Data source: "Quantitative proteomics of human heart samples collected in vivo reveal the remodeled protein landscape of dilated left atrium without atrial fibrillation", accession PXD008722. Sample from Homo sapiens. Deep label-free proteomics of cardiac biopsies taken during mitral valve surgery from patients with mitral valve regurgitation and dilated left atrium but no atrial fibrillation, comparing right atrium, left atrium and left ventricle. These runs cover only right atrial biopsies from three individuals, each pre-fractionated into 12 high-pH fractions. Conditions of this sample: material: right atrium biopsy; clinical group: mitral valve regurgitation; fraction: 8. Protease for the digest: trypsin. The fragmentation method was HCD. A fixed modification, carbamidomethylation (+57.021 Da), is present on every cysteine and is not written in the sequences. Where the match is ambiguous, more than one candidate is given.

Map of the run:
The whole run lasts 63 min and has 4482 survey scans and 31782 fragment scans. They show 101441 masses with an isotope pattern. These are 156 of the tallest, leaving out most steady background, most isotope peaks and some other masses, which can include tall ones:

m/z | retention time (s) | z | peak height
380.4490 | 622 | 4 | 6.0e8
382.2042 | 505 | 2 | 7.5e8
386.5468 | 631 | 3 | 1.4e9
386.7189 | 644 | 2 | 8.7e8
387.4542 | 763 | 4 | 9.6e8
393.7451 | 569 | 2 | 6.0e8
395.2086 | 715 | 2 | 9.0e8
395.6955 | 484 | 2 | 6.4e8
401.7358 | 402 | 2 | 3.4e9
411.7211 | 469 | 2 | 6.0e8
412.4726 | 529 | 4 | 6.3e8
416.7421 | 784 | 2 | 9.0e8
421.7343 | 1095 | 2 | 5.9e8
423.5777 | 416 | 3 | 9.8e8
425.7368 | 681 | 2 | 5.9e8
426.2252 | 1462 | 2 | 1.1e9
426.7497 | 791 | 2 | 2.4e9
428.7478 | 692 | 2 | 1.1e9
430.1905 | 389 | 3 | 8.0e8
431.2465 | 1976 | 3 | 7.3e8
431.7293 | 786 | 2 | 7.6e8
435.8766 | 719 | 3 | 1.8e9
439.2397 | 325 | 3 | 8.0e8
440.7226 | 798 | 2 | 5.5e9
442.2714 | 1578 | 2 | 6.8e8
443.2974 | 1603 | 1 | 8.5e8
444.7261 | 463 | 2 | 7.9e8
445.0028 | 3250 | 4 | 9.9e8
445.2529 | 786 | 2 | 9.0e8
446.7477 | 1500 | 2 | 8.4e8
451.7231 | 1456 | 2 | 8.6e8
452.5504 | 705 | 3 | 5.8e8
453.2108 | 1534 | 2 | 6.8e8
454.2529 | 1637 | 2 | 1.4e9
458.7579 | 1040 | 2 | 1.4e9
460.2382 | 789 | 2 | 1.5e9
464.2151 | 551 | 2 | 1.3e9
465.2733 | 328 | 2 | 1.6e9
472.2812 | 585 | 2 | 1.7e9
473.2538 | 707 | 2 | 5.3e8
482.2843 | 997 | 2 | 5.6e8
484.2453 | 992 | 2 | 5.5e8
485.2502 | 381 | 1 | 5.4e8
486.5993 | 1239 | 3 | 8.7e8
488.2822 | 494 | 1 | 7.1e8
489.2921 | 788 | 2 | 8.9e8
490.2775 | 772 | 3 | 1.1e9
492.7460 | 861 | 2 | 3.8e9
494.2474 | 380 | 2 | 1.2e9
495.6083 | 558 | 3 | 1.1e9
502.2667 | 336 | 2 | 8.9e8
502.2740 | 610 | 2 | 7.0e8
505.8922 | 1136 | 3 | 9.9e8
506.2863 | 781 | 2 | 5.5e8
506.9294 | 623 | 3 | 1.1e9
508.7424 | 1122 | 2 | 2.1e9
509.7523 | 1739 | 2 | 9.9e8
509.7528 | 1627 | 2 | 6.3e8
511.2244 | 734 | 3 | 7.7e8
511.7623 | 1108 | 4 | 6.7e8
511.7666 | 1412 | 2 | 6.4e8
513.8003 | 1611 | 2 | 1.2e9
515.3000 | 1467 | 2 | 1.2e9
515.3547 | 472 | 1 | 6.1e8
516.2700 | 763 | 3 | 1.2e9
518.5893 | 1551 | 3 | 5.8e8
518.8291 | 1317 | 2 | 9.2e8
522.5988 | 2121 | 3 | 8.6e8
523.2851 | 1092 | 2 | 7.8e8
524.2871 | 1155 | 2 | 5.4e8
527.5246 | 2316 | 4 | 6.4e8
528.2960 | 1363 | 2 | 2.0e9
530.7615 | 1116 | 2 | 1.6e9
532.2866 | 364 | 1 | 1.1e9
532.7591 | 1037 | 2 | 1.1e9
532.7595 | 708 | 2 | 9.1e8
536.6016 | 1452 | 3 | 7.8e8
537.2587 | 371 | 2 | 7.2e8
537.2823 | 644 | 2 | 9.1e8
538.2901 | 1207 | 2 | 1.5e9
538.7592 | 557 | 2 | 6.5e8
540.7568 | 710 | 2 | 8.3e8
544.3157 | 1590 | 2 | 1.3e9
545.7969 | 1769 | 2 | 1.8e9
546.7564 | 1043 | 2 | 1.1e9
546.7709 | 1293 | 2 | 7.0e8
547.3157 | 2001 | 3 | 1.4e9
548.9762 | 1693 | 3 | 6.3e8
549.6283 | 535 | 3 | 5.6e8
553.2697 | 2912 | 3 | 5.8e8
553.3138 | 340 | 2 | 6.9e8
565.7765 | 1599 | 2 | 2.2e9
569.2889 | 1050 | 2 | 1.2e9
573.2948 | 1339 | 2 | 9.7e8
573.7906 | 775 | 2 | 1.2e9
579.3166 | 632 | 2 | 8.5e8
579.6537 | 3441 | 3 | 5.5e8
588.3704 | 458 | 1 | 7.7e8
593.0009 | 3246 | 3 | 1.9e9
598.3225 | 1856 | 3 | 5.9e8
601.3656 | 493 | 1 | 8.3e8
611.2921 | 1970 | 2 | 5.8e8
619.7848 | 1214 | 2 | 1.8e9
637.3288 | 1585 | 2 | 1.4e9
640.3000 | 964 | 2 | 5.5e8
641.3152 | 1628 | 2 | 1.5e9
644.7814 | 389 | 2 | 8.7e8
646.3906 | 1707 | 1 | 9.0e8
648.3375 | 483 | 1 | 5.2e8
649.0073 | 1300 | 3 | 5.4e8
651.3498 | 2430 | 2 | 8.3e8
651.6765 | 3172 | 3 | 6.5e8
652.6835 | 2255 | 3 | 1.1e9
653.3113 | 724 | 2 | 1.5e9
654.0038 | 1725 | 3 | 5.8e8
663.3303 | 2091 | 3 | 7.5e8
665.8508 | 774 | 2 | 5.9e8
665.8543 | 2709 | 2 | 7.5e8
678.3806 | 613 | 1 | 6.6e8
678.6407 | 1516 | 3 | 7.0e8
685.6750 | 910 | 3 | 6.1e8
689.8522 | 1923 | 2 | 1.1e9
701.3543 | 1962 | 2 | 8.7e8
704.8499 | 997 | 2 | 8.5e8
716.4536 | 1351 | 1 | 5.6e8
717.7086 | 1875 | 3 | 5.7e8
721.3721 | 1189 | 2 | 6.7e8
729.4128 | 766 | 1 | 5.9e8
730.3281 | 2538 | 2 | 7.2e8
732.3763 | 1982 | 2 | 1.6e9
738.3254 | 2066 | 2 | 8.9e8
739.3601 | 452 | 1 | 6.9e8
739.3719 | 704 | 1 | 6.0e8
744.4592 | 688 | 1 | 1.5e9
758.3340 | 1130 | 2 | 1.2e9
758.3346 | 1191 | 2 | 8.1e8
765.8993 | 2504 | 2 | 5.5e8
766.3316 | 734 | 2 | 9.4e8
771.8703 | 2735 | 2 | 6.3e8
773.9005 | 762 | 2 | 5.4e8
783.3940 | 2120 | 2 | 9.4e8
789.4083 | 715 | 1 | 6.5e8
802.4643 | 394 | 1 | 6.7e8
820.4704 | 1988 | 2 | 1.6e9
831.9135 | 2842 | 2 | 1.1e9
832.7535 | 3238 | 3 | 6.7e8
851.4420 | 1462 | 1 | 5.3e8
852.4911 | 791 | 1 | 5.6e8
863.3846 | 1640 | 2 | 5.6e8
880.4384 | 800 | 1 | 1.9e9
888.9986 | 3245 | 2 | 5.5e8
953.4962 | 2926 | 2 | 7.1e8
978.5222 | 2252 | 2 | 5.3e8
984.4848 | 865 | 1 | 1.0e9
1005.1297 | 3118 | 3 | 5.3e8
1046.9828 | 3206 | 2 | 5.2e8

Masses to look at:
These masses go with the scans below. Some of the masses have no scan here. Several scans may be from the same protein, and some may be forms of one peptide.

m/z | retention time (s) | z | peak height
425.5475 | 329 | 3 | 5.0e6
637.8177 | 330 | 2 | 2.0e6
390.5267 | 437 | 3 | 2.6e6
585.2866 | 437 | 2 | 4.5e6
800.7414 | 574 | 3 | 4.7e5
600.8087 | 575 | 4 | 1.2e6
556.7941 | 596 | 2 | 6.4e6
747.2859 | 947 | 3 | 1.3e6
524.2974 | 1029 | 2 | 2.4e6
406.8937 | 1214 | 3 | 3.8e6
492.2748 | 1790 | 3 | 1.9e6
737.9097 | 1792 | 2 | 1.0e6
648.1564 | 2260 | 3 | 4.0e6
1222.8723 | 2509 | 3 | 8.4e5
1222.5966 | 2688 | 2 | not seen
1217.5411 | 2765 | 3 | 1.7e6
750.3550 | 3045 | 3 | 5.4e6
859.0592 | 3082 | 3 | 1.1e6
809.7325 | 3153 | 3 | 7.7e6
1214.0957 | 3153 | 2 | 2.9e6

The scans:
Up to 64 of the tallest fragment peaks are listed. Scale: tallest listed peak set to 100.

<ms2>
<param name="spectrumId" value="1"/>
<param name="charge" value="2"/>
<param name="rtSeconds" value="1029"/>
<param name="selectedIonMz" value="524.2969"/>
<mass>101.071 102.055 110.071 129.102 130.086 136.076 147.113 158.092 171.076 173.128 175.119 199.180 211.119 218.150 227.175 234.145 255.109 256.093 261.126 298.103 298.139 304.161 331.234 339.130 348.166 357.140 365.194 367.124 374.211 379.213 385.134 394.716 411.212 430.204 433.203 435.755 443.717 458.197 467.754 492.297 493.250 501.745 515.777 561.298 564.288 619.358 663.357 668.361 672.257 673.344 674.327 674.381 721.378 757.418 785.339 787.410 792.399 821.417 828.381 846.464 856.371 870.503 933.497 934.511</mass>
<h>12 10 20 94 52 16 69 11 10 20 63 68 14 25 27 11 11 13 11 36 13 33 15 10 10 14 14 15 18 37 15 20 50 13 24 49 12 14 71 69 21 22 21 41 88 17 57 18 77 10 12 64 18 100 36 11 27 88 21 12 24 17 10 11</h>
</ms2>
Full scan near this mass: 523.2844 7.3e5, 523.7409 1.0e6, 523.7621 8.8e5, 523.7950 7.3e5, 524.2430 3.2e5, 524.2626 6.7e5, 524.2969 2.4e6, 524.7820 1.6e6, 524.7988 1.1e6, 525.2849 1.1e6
Leading candidate: ILM[Oxidation]LKEER (high, 99%)
Peak identities: 102.055 -> immonium E, 158.092 -> y1-NH3+, 175.119 -> y1+, 199.180 -> a2+, 227.175 -> b2+, 304.161 -> y2+, 374.211 -> b3+, 379.213 -> y6-CH4SO++, 411.212 -> y6++, 433.203 -> y3+, 435.755 -> y7-CH4SO++, 467.754 -> y7++, 492.297 -> precursor-CH4SO++, 561.298 -> y4+, 674.381 -> y5+, 757.418 -> y6-CH4SO+, 821.417 -> y6+, 870.503 -> y7-CH4SO+

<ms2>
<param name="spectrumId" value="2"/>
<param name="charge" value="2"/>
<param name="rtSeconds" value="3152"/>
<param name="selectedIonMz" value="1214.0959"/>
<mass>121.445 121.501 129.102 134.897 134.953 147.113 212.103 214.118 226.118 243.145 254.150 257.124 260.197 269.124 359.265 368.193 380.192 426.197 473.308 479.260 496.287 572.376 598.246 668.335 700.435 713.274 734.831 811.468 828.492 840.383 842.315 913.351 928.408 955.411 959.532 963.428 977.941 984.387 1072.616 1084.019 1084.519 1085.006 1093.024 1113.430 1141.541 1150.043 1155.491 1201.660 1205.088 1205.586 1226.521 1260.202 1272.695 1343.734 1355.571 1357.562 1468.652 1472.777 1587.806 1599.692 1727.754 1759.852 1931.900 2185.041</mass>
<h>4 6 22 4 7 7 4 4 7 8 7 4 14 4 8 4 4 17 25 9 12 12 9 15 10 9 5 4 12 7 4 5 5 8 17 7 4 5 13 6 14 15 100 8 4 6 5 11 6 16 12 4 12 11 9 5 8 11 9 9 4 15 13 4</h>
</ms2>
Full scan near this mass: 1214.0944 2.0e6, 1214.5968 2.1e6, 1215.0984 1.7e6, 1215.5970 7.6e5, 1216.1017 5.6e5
Leading candidate: KNPGVGN[Deamidated]GDDEAAELMQQVNVLK (high, 99%)
Peak identities: 129.102 -> y1-H2O+, 147.113 -> y1+, 212.103 -> int(NP), 214.118 -> int(VN), 226.118 -> b2-NH3+, 243.145 -> b2+, 254.150 -> int(PGV), 257.124 -> int(QQ), 260.197 -> y2+, 269.124 -> int(NPG), 359.265 -> y3+, 368.193 -> int(NPGV), 380.192 -> b4-NH3+, 426.197 -> int(PGVGN[Deamidated]), 473.308 -> y4+, 479.260 -> b5-NH3+, 496.287 -> b5+, 572.376 -> y5+, 668.335 -> b7+, 700.435 -> y6+, 734.831 -> b15++, 811.468 -> y7-NH3+, 828.492 -> y7+, 840.383 -> b9+, 928.408 -> b18++, 955.411 -> b10+, 959.532 -> y8+, 977.941 -> b19++, 1072.616 -> y9+, 1084.019 -> y21-H2O++, 1084.519 -> y21-H2O++ 13C, 1093.024 -> y21++, 1141.541 -> y22-NH3++, 1150.043 -> y22++, 1155.491 -> b12+, 1201.660 -> y10+, 1205.088 -> precursor-H2O++, 1205.586 -> precursor-NH3++, 1226.521 -> b13+, 1272.695 -> y11+, 1343.734 -> y12+, 1355.571 -> b14+, 1468.652 -> b15+, 1472.777 -> y13+, 1587.806 -> y14+, 1599.692 -> b16+, 1727.754 -> b17+, 1759.852 -> y16+, 1931.900 -> y18+, 2185.041 -> y21+

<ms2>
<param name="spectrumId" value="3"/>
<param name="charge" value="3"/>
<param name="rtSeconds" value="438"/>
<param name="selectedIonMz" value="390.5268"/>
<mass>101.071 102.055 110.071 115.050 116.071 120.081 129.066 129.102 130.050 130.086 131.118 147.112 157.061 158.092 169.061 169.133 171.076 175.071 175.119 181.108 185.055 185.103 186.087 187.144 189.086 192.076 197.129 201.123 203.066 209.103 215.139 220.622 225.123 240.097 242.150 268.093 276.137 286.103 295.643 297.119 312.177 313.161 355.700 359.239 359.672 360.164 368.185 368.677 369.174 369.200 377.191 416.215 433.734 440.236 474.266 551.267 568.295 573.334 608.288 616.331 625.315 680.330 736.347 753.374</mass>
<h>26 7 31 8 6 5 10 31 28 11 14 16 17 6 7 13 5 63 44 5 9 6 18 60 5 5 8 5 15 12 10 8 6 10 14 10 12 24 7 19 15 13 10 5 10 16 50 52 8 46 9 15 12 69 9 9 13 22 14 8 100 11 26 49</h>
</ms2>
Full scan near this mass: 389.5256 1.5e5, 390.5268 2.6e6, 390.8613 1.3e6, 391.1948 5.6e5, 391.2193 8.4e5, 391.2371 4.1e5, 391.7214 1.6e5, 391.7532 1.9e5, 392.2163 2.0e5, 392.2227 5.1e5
Leading candidate: DSTLQGQAGHR (high, 99%)
Peak identities: 101.071 -> immonium Q, 110.071 -> immonium H, 129.066 -> int(AG), 158.092 -> y1-NH3+, 171.076 -> int(ST-H2O), 175.071 -> a2+, 175.119 -> y1+, 185.055 -> b2-H2O+, 185.103 -> y3++, 186.087 -> int(QG), 187.144 -> int(TL-CO), 189.086 -> int(ST), 197.129 -> int(TL-H2O), 203.066 -> b2+, 215.139 -> int(TL), 220.622 -> y4++, 242.150 -> int(LQ), 276.137 -> y5-NH3++, 286.103 -> b3-H2O+, 312.177 -> y2+, 313.161 -> y6++, 368.677 -> y7-NH3++, 369.200 -> y3+, 377.191 -> y7++, 433.734 -> y8++, 440.236 -> y4+, 551.267 -> y5-NH3+, 568.295 -> y5+, 608.288 -> y6-NH3+, 625.315 -> y6+, 736.347 -> y7-NH3+, 753.374 -> y7+

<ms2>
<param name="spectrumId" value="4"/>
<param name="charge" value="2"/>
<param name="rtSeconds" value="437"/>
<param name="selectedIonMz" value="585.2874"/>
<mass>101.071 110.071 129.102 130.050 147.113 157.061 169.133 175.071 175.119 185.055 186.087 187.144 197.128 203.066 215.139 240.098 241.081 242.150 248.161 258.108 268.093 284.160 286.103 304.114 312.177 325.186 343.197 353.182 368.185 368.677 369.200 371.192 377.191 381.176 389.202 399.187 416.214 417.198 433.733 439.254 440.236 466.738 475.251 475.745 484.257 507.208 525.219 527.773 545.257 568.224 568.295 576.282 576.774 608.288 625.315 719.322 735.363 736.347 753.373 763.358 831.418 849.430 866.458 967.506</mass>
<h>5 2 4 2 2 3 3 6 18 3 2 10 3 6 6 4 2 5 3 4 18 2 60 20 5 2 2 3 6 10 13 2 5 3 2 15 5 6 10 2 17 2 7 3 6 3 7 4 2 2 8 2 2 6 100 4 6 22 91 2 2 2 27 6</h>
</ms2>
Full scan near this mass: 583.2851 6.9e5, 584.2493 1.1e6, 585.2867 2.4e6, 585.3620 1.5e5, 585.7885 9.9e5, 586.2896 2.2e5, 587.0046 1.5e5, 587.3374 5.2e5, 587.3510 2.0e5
The same neutral mass as scan 3, at another charge and at about the same time. Recurring here: that scan's y2+, y3+, y4+, y5+, y6+, y7+, y7++ and y8++.
Leading candidate: DSTLQGQAGHR (high, 99%)
Peak identities: 101.071 -> immonium Q, 110.071 -> immonium H, 175.071 -> a2+, 175.119 -> y1+, 185.055 -> b2-H2O+, 186.087 -> int(QG), 187.144 -> int(TL-CO), 197.128 -> int(TL-H2O), 203.066 -> b2+, 215.139 -> int(TL), 242.150 -> int(LQ), 286.103 -> b3-H2O+, 304.114 -> b3+, 312.177 -> y2+, 325.186 -> int(TLQ-H2O), 343.197 -> int(TLQ), 368.677 -> y7-NH3++, 369.200 -> y3+, 377.191 -> y7++, 389.202 -> a4+, 399.187 -> b4-H2O+, 417.198 -> b4+, 433.733 -> y8++, 440.236 -> y4+, 475.251 -> y9-H2O++, 475.745 -> y9-NH3++, 484.257 -> y9++, 527.773 -> y10++, 545.257 -> b5+, 568.295 -> y5+, 576.282 -> precursor-H2O++, 576.774 -> precursor-NH3++, 608.288 -> y6-NH3+, 625.315 -> y6+, 736.347 -> y7-NH3+, 753.373 -> y7+, 849.430 -> y8-NH3+, 866.458 -> y8+, 967.506 -> y9+

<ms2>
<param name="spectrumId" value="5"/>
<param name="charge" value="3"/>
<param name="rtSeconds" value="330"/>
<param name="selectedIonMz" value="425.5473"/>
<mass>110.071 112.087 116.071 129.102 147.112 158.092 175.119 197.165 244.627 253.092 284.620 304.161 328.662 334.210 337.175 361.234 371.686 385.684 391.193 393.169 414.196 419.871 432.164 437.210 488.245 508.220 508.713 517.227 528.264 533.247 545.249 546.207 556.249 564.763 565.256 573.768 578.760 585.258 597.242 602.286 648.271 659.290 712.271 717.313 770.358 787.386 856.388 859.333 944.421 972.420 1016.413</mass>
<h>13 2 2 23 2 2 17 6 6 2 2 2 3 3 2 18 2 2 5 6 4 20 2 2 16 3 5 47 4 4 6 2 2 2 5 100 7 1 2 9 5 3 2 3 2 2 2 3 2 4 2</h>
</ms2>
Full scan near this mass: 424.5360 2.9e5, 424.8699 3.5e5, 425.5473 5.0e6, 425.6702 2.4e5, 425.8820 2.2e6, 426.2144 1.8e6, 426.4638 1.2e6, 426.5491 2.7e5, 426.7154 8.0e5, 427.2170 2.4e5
Leading candidate: KLCRDNPSER (high, 99%)
Peak identities: 112.087 -> immonium R-NH3, 158.092 -> y1-NH3+, 175.119 -> y1+, 244.627 -> y4++, 304.161 -> y2+, 328.662 -> b5-NH3++, 337.175 -> b5++, 385.684 -> b6-NH3++, 391.193 -> y3+, 419.871 -> precursor-NH3+++, 432.164 -> int(CRD), 437.210 -> y7++, 488.245 -> y4+, 508.220 -> y8-H2O++, 508.713 -> y8-NH3++, 517.227 -> y8++, 545.249 -> int(LCRD), 546.207 -> int(CRDN), 564.763 -> y9-H2O++, 565.256 -> y9-NH3++, 573.768 -> y9++, 585.258 -> y5-NH3+, 602.286 -> y5+, 717.313 -> y6+, 770.358 -> b6-NH3+, 787.386 -> b6+, 856.388 -> y7-NH3+, 1016.413 -> y8-NH3+

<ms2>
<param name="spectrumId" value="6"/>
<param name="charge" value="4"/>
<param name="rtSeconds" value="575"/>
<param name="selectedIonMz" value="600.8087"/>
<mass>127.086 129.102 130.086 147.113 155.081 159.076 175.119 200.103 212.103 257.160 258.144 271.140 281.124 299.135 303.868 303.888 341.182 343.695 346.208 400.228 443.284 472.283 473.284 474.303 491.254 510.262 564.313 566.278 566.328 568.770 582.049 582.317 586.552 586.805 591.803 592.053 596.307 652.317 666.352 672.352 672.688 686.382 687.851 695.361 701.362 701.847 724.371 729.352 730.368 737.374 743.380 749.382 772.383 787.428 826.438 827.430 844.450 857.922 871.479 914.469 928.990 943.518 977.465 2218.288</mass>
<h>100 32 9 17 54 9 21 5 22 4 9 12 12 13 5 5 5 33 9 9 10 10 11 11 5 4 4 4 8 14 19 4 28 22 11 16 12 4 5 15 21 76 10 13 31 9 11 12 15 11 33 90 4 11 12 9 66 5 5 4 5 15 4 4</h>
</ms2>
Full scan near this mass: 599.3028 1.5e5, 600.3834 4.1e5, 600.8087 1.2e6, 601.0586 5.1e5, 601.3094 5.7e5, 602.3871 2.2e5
Leading candidate: GPGSSGTDSTRKPASAVGTPDKAQK (high, 99%)
Peak identities: 127.086 -> a2+, 129.102 -> y1-H2O+, 130.086 -> y1-NH3+, 147.113 -> y1+, 155.081 -> b2+, 159.076 -> int(GT), 200.103 -> int(AQ), 212.103 -> b3+, 257.160 -> y2-H2O+, 258.144 -> y2-NH3+, 271.140 -> a4+, 281.124 -> b4-H2O+, 299.135 -> b4+, 341.182 -> int(PDK), 343.695 -> y6++, 346.208 -> y3+, 473.284 -> int(STRK), 474.303 -> y4+, 586.552 -> y24++++, 586.805 -> y24++++ 13C, 596.307 -> precursor-H2O++++, 672.352 -> y20+++, 672.688 -> y20+++ 13C, 686.382 -> y6+, 701.362 -> y21+++, 729.352 -> b16++, 730.368 -> y22+++, 749.382 -> y23+++, 787.428 -> y7+, 826.438 -> y8-H2O+, 827.430 -> y8-NH3+, 844.450 -> y8+, 857.922 -> b19++, 871.479 -> y17++, 928.990 -> y18++, 943.518 -> y9+

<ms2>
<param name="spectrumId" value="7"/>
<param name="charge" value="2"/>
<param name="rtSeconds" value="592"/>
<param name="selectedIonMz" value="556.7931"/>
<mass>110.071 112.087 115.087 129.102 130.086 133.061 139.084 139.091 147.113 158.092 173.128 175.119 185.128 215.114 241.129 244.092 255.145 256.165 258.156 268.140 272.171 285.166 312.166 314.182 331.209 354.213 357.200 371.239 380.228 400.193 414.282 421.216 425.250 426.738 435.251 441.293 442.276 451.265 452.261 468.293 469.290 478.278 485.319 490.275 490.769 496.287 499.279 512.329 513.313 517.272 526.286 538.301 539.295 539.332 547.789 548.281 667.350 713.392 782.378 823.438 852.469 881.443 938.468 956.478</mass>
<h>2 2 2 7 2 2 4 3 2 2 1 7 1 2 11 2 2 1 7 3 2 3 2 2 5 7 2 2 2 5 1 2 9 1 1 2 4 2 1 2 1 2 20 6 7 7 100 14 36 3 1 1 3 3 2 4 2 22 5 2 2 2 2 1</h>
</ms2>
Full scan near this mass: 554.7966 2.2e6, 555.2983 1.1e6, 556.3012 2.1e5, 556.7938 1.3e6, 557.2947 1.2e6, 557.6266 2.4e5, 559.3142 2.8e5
Leading candidate: DQRPVGEVGR (high, 99%)
Peak identities: 112.087 -> immonium R-NH3, 158.092 -> y1-NH3+, 175.119 -> y1+, 215.114 -> y2-NH3+, 244.092 -> b2+, 285.166 -> int(QR), 314.182 -> y3-NH3+, 331.209 -> y3+, 357.200 -> y7++, 400.193 -> b3+, 426.738 -> y8-NH3++, 435.251 -> y8++, 490.275 -> y9-H2O++, 490.769 -> y9-NH3++, 499.279 -> y9++, 517.272 -> y5+, 547.789 -> precursor-H2O++, 548.281 -> precursor-NH3++, 713.392 -> y7+, 782.378 -> b7+, 852.469 -> y8-NH3+, 881.443 -> b8+, 938.468 -> b9+

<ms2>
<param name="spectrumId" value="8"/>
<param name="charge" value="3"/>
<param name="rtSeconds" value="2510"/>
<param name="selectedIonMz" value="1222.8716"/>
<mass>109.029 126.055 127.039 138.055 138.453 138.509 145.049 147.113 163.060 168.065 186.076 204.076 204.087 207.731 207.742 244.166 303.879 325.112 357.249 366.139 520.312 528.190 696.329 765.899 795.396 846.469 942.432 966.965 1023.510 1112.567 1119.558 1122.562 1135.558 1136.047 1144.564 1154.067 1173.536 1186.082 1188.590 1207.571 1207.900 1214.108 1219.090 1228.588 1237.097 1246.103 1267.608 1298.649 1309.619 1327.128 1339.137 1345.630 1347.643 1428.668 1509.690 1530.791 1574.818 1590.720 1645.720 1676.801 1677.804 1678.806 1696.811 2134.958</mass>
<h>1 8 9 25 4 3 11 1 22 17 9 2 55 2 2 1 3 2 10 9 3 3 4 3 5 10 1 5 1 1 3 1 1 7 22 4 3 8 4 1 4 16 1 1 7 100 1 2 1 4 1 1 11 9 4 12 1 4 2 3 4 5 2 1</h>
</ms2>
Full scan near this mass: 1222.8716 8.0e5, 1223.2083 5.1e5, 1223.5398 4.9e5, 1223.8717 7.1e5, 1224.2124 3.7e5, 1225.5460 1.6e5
Leading candidate: DSSGVIHVM[Oxidation]LN[Glycan:HexNAc2Hex6]GSEPTGAYPIK (fairly high, 90%)
Peak identities: 138.055 -> HexNAc fragment, 147.113 -> y1+, 168.065 -> HexNAc-2H2O, 186.076 -> HexNAc-H2O, 204.087 -> HexNAc, 357.249 -> y3+, 366.139 -> HexHexNAc, 520.312 -> y4+, 528.190 -> Hex2HexNAc, 696.329 -> b7+, 795.396 -> b8+, 846.469 -> y8+, 942.432 -> b9+, 1119.558 -> y11+, 1144.564 -> Y0++, 1246.103 -> Y1++, 1347.643 -> Y2++, 1428.668 -> Y3++, 1509.690 -> Y4++, 1590.720 -> Y5++

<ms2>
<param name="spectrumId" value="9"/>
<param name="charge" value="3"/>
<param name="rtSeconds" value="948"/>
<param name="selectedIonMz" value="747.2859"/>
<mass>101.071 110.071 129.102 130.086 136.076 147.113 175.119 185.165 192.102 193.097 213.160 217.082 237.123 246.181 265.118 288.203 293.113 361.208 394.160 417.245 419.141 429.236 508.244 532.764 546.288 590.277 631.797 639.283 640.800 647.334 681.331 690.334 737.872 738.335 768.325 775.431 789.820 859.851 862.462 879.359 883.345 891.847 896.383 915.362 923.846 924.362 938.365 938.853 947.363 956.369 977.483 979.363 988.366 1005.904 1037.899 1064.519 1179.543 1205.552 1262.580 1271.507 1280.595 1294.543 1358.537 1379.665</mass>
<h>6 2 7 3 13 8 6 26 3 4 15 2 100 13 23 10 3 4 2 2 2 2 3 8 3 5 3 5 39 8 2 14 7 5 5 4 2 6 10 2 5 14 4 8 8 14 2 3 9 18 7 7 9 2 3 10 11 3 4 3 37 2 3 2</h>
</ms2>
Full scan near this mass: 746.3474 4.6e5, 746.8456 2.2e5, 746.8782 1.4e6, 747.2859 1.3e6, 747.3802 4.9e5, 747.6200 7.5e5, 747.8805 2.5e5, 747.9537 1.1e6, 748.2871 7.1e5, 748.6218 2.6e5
Leading candidate: TYEGM[Dioxidation]MHSSCQQEMM[Oxidation]DVK (low, 50%) / TYEGMM[Dioxidation]HSSCQQEMM[Oxidation]DVK (very low, 35%) / another sequence or form (very low, 15%)
Same sequence; the site is what is uncertain.
Peak identities (first sequence): 101.071 -> immonium Q, 110.071 -> immonium H, 129.102 -> y1-H2O+, 130.086 -> y1-NH3+, 136.076 -> immonium Y, 147.113 -> y1+, 237.123 -> a2+, 246.181 -> y2+, 265.118 -> b2+, 361.208 -> y3+, 394.160 -> b3+, 508.244 -> y4+, 639.283 -> y5+, 768.325 -> y6+, 879.359 -> y7-NH3+, 891.847 -> y15-CH4SO++, 896.383 -> y7+, 923.846 -> y15++, 956.369 -> y16-CH4SO++, 979.363 -> y16-H2O++, 988.366 -> y16++, 1271.507 -> y10+, 1294.543 -> y11-CH4SO+, 1358.537 -> y11+

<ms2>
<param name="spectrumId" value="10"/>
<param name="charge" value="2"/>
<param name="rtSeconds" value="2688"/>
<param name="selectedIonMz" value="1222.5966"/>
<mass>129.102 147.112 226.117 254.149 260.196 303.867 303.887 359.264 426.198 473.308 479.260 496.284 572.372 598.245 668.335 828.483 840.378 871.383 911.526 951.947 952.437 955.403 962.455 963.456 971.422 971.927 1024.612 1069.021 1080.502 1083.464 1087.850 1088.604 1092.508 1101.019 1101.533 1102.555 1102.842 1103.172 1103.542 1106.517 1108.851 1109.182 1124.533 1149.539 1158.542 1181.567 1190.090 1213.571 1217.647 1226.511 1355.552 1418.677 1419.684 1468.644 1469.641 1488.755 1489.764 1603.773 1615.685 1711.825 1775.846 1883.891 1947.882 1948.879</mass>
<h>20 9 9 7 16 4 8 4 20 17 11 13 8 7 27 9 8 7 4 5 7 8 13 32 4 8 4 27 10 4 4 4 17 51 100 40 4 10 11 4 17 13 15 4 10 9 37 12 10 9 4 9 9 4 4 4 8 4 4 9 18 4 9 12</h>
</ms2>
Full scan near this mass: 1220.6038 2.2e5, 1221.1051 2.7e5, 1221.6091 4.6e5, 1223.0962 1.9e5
Leading candidate: KNPGVGN[Deamidated]GDDEAAELM[Oxidation]QQVNVLK via the M+1 peak (fairly high, 90%)
Peak identities: 129.102 -> y1-H2O+, 147.112 -> y1+, 226.117 -> b2-NH3+, 254.149 -> int(PGV), 260.196 -> y2+, 359.264 -> y3+, 426.198 -> int(PGVGN[Deamidated]), 473.308 -> y4+, 479.260 -> b5-NH3+, 496.284 -> b5+, 572.372 -> y5+, 668.335 -> b7+, 828.483 -> y7+, 840.378 -> b9+, 911.526 -> y8-CH4SO+, 955.403 -> b10+, 1024.612 -> y9-CH4SO+, 1069.021 -> y21-CH4SO++, 1083.464 -> b21-H2O++, 1088.604 -> y9+, 1092.508 -> b21++, 1101.019 -> y21++, 1149.539 -> y22-NH3++, 1190.090 -> precursor-CH4SO++, 1213.571 -> precursor-NH3++, 1217.647 -> y10+, 1226.511 -> b13+, 1355.552 -> b14+, 1468.644 -> b15+, 1469.641 -> b15+ 13C, 1488.755 -> y13+, 1489.764 -> y13+ 13C, 1603.773 -> y14+, 1615.685 -> b16+, 1775.846 -> y16+, 1883.891 -> y18-CH4SO+, 1947.882 -> y18+, 1948.879 -> y18+ 13C

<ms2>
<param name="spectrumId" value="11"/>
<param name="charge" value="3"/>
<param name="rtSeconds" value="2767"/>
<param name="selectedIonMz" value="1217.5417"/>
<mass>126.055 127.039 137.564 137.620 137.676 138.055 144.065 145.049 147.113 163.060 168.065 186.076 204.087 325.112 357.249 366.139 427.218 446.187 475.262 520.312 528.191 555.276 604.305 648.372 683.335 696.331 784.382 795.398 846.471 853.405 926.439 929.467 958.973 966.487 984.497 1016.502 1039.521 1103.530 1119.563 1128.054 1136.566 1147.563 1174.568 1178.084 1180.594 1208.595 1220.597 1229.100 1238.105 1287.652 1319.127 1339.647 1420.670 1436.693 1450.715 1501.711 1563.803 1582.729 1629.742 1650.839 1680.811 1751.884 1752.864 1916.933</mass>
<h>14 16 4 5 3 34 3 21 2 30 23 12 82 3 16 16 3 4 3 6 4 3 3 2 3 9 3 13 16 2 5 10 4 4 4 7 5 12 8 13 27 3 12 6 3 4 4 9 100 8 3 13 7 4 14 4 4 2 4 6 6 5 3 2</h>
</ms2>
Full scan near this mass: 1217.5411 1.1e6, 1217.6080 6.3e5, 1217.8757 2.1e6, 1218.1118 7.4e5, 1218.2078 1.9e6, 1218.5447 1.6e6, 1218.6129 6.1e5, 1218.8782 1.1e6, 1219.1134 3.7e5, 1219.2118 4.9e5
Leading candidate: DSSGVIHVMLN[Glycan:HexNAc2Hex6]GSEPTGAYPIK (fairly high, 90%)
Peak identities: 138.055 -> HexNAc fragment, 144.065 -> HexNAc fragment, 147.113 -> y1+, 168.065 -> HexNAc-2H2O, 186.076 -> HexNAc-H2O, 204.087 -> HexNAc, 357.249 -> y3+, 366.139 -> HexHexNAc, 446.187 -> b5+, 520.312 -> y4+, 528.191 -> Hex2HexNAc, 648.372 -> y6+, 696.331 -> b7+, 795.398 -> b8+, 846.471 -> y8+, 926.439 -> b9+, 1039.521 -> b10+, 1119.563 -> y11+, 1136.566 -> Y0++, 1238.105 -> Y1++, 1339.647 -> Y2++, 1420.670 -> Y3++, 1582.729 -> Y5++

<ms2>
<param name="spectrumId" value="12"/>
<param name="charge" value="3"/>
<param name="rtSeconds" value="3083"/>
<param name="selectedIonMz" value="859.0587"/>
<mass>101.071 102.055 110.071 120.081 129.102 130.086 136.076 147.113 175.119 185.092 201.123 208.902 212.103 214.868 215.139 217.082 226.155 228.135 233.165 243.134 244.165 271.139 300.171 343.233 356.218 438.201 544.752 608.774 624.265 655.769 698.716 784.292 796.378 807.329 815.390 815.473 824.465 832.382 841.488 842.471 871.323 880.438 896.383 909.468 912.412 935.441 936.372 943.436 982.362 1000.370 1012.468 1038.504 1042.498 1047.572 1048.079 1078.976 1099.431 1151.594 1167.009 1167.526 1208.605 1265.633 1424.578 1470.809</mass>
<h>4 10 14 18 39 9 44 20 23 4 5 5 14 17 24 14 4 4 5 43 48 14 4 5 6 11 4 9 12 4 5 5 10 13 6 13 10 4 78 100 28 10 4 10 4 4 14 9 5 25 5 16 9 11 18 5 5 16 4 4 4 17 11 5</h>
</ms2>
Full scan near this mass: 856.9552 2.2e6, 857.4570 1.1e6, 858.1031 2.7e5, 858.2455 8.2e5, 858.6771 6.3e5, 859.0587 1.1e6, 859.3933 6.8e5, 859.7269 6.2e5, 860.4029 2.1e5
Leading candidate: IEIWVMHEIGGPNVESCGEGSM[Oxidation]K (high, 99%)
Peak identities: 102.055 -> immonium E, 110.071 -> immonium H, 129.102 -> y1-H2O+, 130.086 -> y1-NH3+, 147.113 -> y1+, 212.103 -> int(GGP), 215.139 -> a2+, 228.135 -> int(IGG), 243.134 -> b2+, 356.218 -> b3+, 438.201 -> y4+, 624.265 -> y6+, 655.769 -> y12++, 784.292 -> y7+, 807.329 -> y8-CH4SO+, 871.323 -> y8+, 909.468 -> b7+, 936.372 -> y9-CH4SO+, 982.362 -> y9-H2O+, 1000.370 -> y9+, 1038.504 -> b8+, 1099.431 -> y10+, 1151.594 -> b9+, 1167.009 -> y21++, 1208.605 -> b10+, 1265.633 -> b11+, 1424.578 -> y14+

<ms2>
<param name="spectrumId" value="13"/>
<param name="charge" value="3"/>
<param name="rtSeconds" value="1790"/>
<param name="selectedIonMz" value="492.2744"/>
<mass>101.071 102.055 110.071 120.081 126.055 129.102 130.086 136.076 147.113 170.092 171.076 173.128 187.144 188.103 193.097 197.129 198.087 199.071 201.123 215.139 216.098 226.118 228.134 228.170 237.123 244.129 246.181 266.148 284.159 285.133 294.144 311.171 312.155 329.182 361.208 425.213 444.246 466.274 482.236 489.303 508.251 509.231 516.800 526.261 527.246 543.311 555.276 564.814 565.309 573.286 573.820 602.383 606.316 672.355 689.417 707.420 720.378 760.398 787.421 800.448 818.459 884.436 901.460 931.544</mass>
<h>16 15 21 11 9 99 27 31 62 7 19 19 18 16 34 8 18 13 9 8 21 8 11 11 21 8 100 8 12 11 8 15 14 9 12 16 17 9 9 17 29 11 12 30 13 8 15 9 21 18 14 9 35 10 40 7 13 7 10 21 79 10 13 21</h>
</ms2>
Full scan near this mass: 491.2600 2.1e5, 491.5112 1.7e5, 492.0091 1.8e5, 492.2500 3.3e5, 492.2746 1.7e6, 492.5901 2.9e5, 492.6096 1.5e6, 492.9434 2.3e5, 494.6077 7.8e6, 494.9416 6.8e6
Leading candidate: QSINTIESLKDVK (high, 99%)
Peak identities: 101.071 -> a1+, 102.055 -> immonium E, 129.102 -> y1-H2O+, 130.086 -> y1-NH3+, 147.113 -> y1+, 173.128 -> int(SI-CO), 187.144 -> int(TI-CO), 188.103 -> a2+, 197.129 -> int(TI-H2O), 198.087 -> b2-H2O+, 199.071 -> b2-NH3+, 201.123 -> int(SI), 215.139 -> int(TI), 216.098 -> b2+, 228.134 -> int(IN), 228.170 -> y2-H2O+, 244.129 -> int(KD), 246.181 -> y2+, 311.171 -> b3-H2O+, 312.155 -> b3-NH3+, 329.182 -> b3+, 361.208 -> y3+, 425.213 -> b4-H2O+, 444.246 -> int(SLKD), 466.274 -> y8++, 489.303 -> y4+, 516.800 -> y9++, 526.261 -> b5-H2O+, 527.246 -> b5-NH3+, 564.814 -> y10-H2O++, 565.309 -> y10-NH3++, 573.820 -> y10++, 602.383 -> y5+, 606.316 -> b11-H2O++, 689.417 -> y6+, 800.448 -> y7-H2O+, 818.459 -> y7+, 931.544 -> y8+

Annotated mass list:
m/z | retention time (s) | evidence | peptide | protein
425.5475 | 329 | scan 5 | KLCRDNPSER | PRKG1
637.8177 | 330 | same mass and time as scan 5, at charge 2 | KLCRDNPSER | PRKG1
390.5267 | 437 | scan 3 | DSTLQGQAGHR | ALPK3
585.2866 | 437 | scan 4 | DSTLQGQAGHR | ALPK3
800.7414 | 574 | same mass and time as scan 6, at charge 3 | GPGSSGTDSTRKPASAVGTPDKAQK | ALPK3
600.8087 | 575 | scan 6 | GPGSSGTDSTRKPASAVGTPDKAQK | ALPK3
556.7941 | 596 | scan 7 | DQRPVGEVGR | ALPK3
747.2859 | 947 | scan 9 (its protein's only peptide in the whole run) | TYEGM[Dioxidation]MHSSCQQEMM[Oxidation]DVK (site uncertain) | LYPLA1 (rests on one peptide)
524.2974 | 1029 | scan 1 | ILM[Oxidation]LKEER | PRKG1
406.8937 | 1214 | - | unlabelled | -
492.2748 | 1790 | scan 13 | QSINTIESLKDVK | EXOC3
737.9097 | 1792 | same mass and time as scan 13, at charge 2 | QSINTIESLKDVK | EXOC3
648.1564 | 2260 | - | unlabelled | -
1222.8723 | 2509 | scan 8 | DSSGVIHVM[Oxidation]LN[Glycan:HexNAc2Hex6]GSEPTGAYPIK | BST1
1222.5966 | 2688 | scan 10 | KNPGVGN[Deamidated]GDDEAAELM[Oxidation]QQVNVLK via the M+1 peak | MAPRE1
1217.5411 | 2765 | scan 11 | DSSGVIHVMLN[Glycan:HexNAc2Hex6]GSEPTGAYPIK | BST1
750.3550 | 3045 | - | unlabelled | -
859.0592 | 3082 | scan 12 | IEIWVMHEIGGPNVESCGEGSM[Oxidation]K | BST1
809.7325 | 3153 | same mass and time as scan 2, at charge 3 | KNPGVGN[Deamidated]GDDEAAELMQQVNVLK | MAPRE1
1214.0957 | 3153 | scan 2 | KNPGVGN[Deamidated]GDDEAAELMQQVNVLK | MAPRE1

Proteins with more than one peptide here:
- Scans 1 and 5: 2 peptides of cGMP-dependent protein kinase 1 (PRKG1, Q13976). These scans cover residues 11-18 and 593-602 of its 671 residues.
- Scans 3, 4, 6 and 7: 3 peptides of Alpha-protein kinase 3 (ALPK3, Q96L96). These scans cover residues 377-401, 537-547 and 1312-1321 of its 1705 residues.
- Scans 8, 11 and 12: 2 peptides of ADP-ribosyl cyclase/cyclic ADP-ribose hydrolase 2 (BST1, Q10588). These scans cover residues 182-203 and 222-244 of its 318 residues.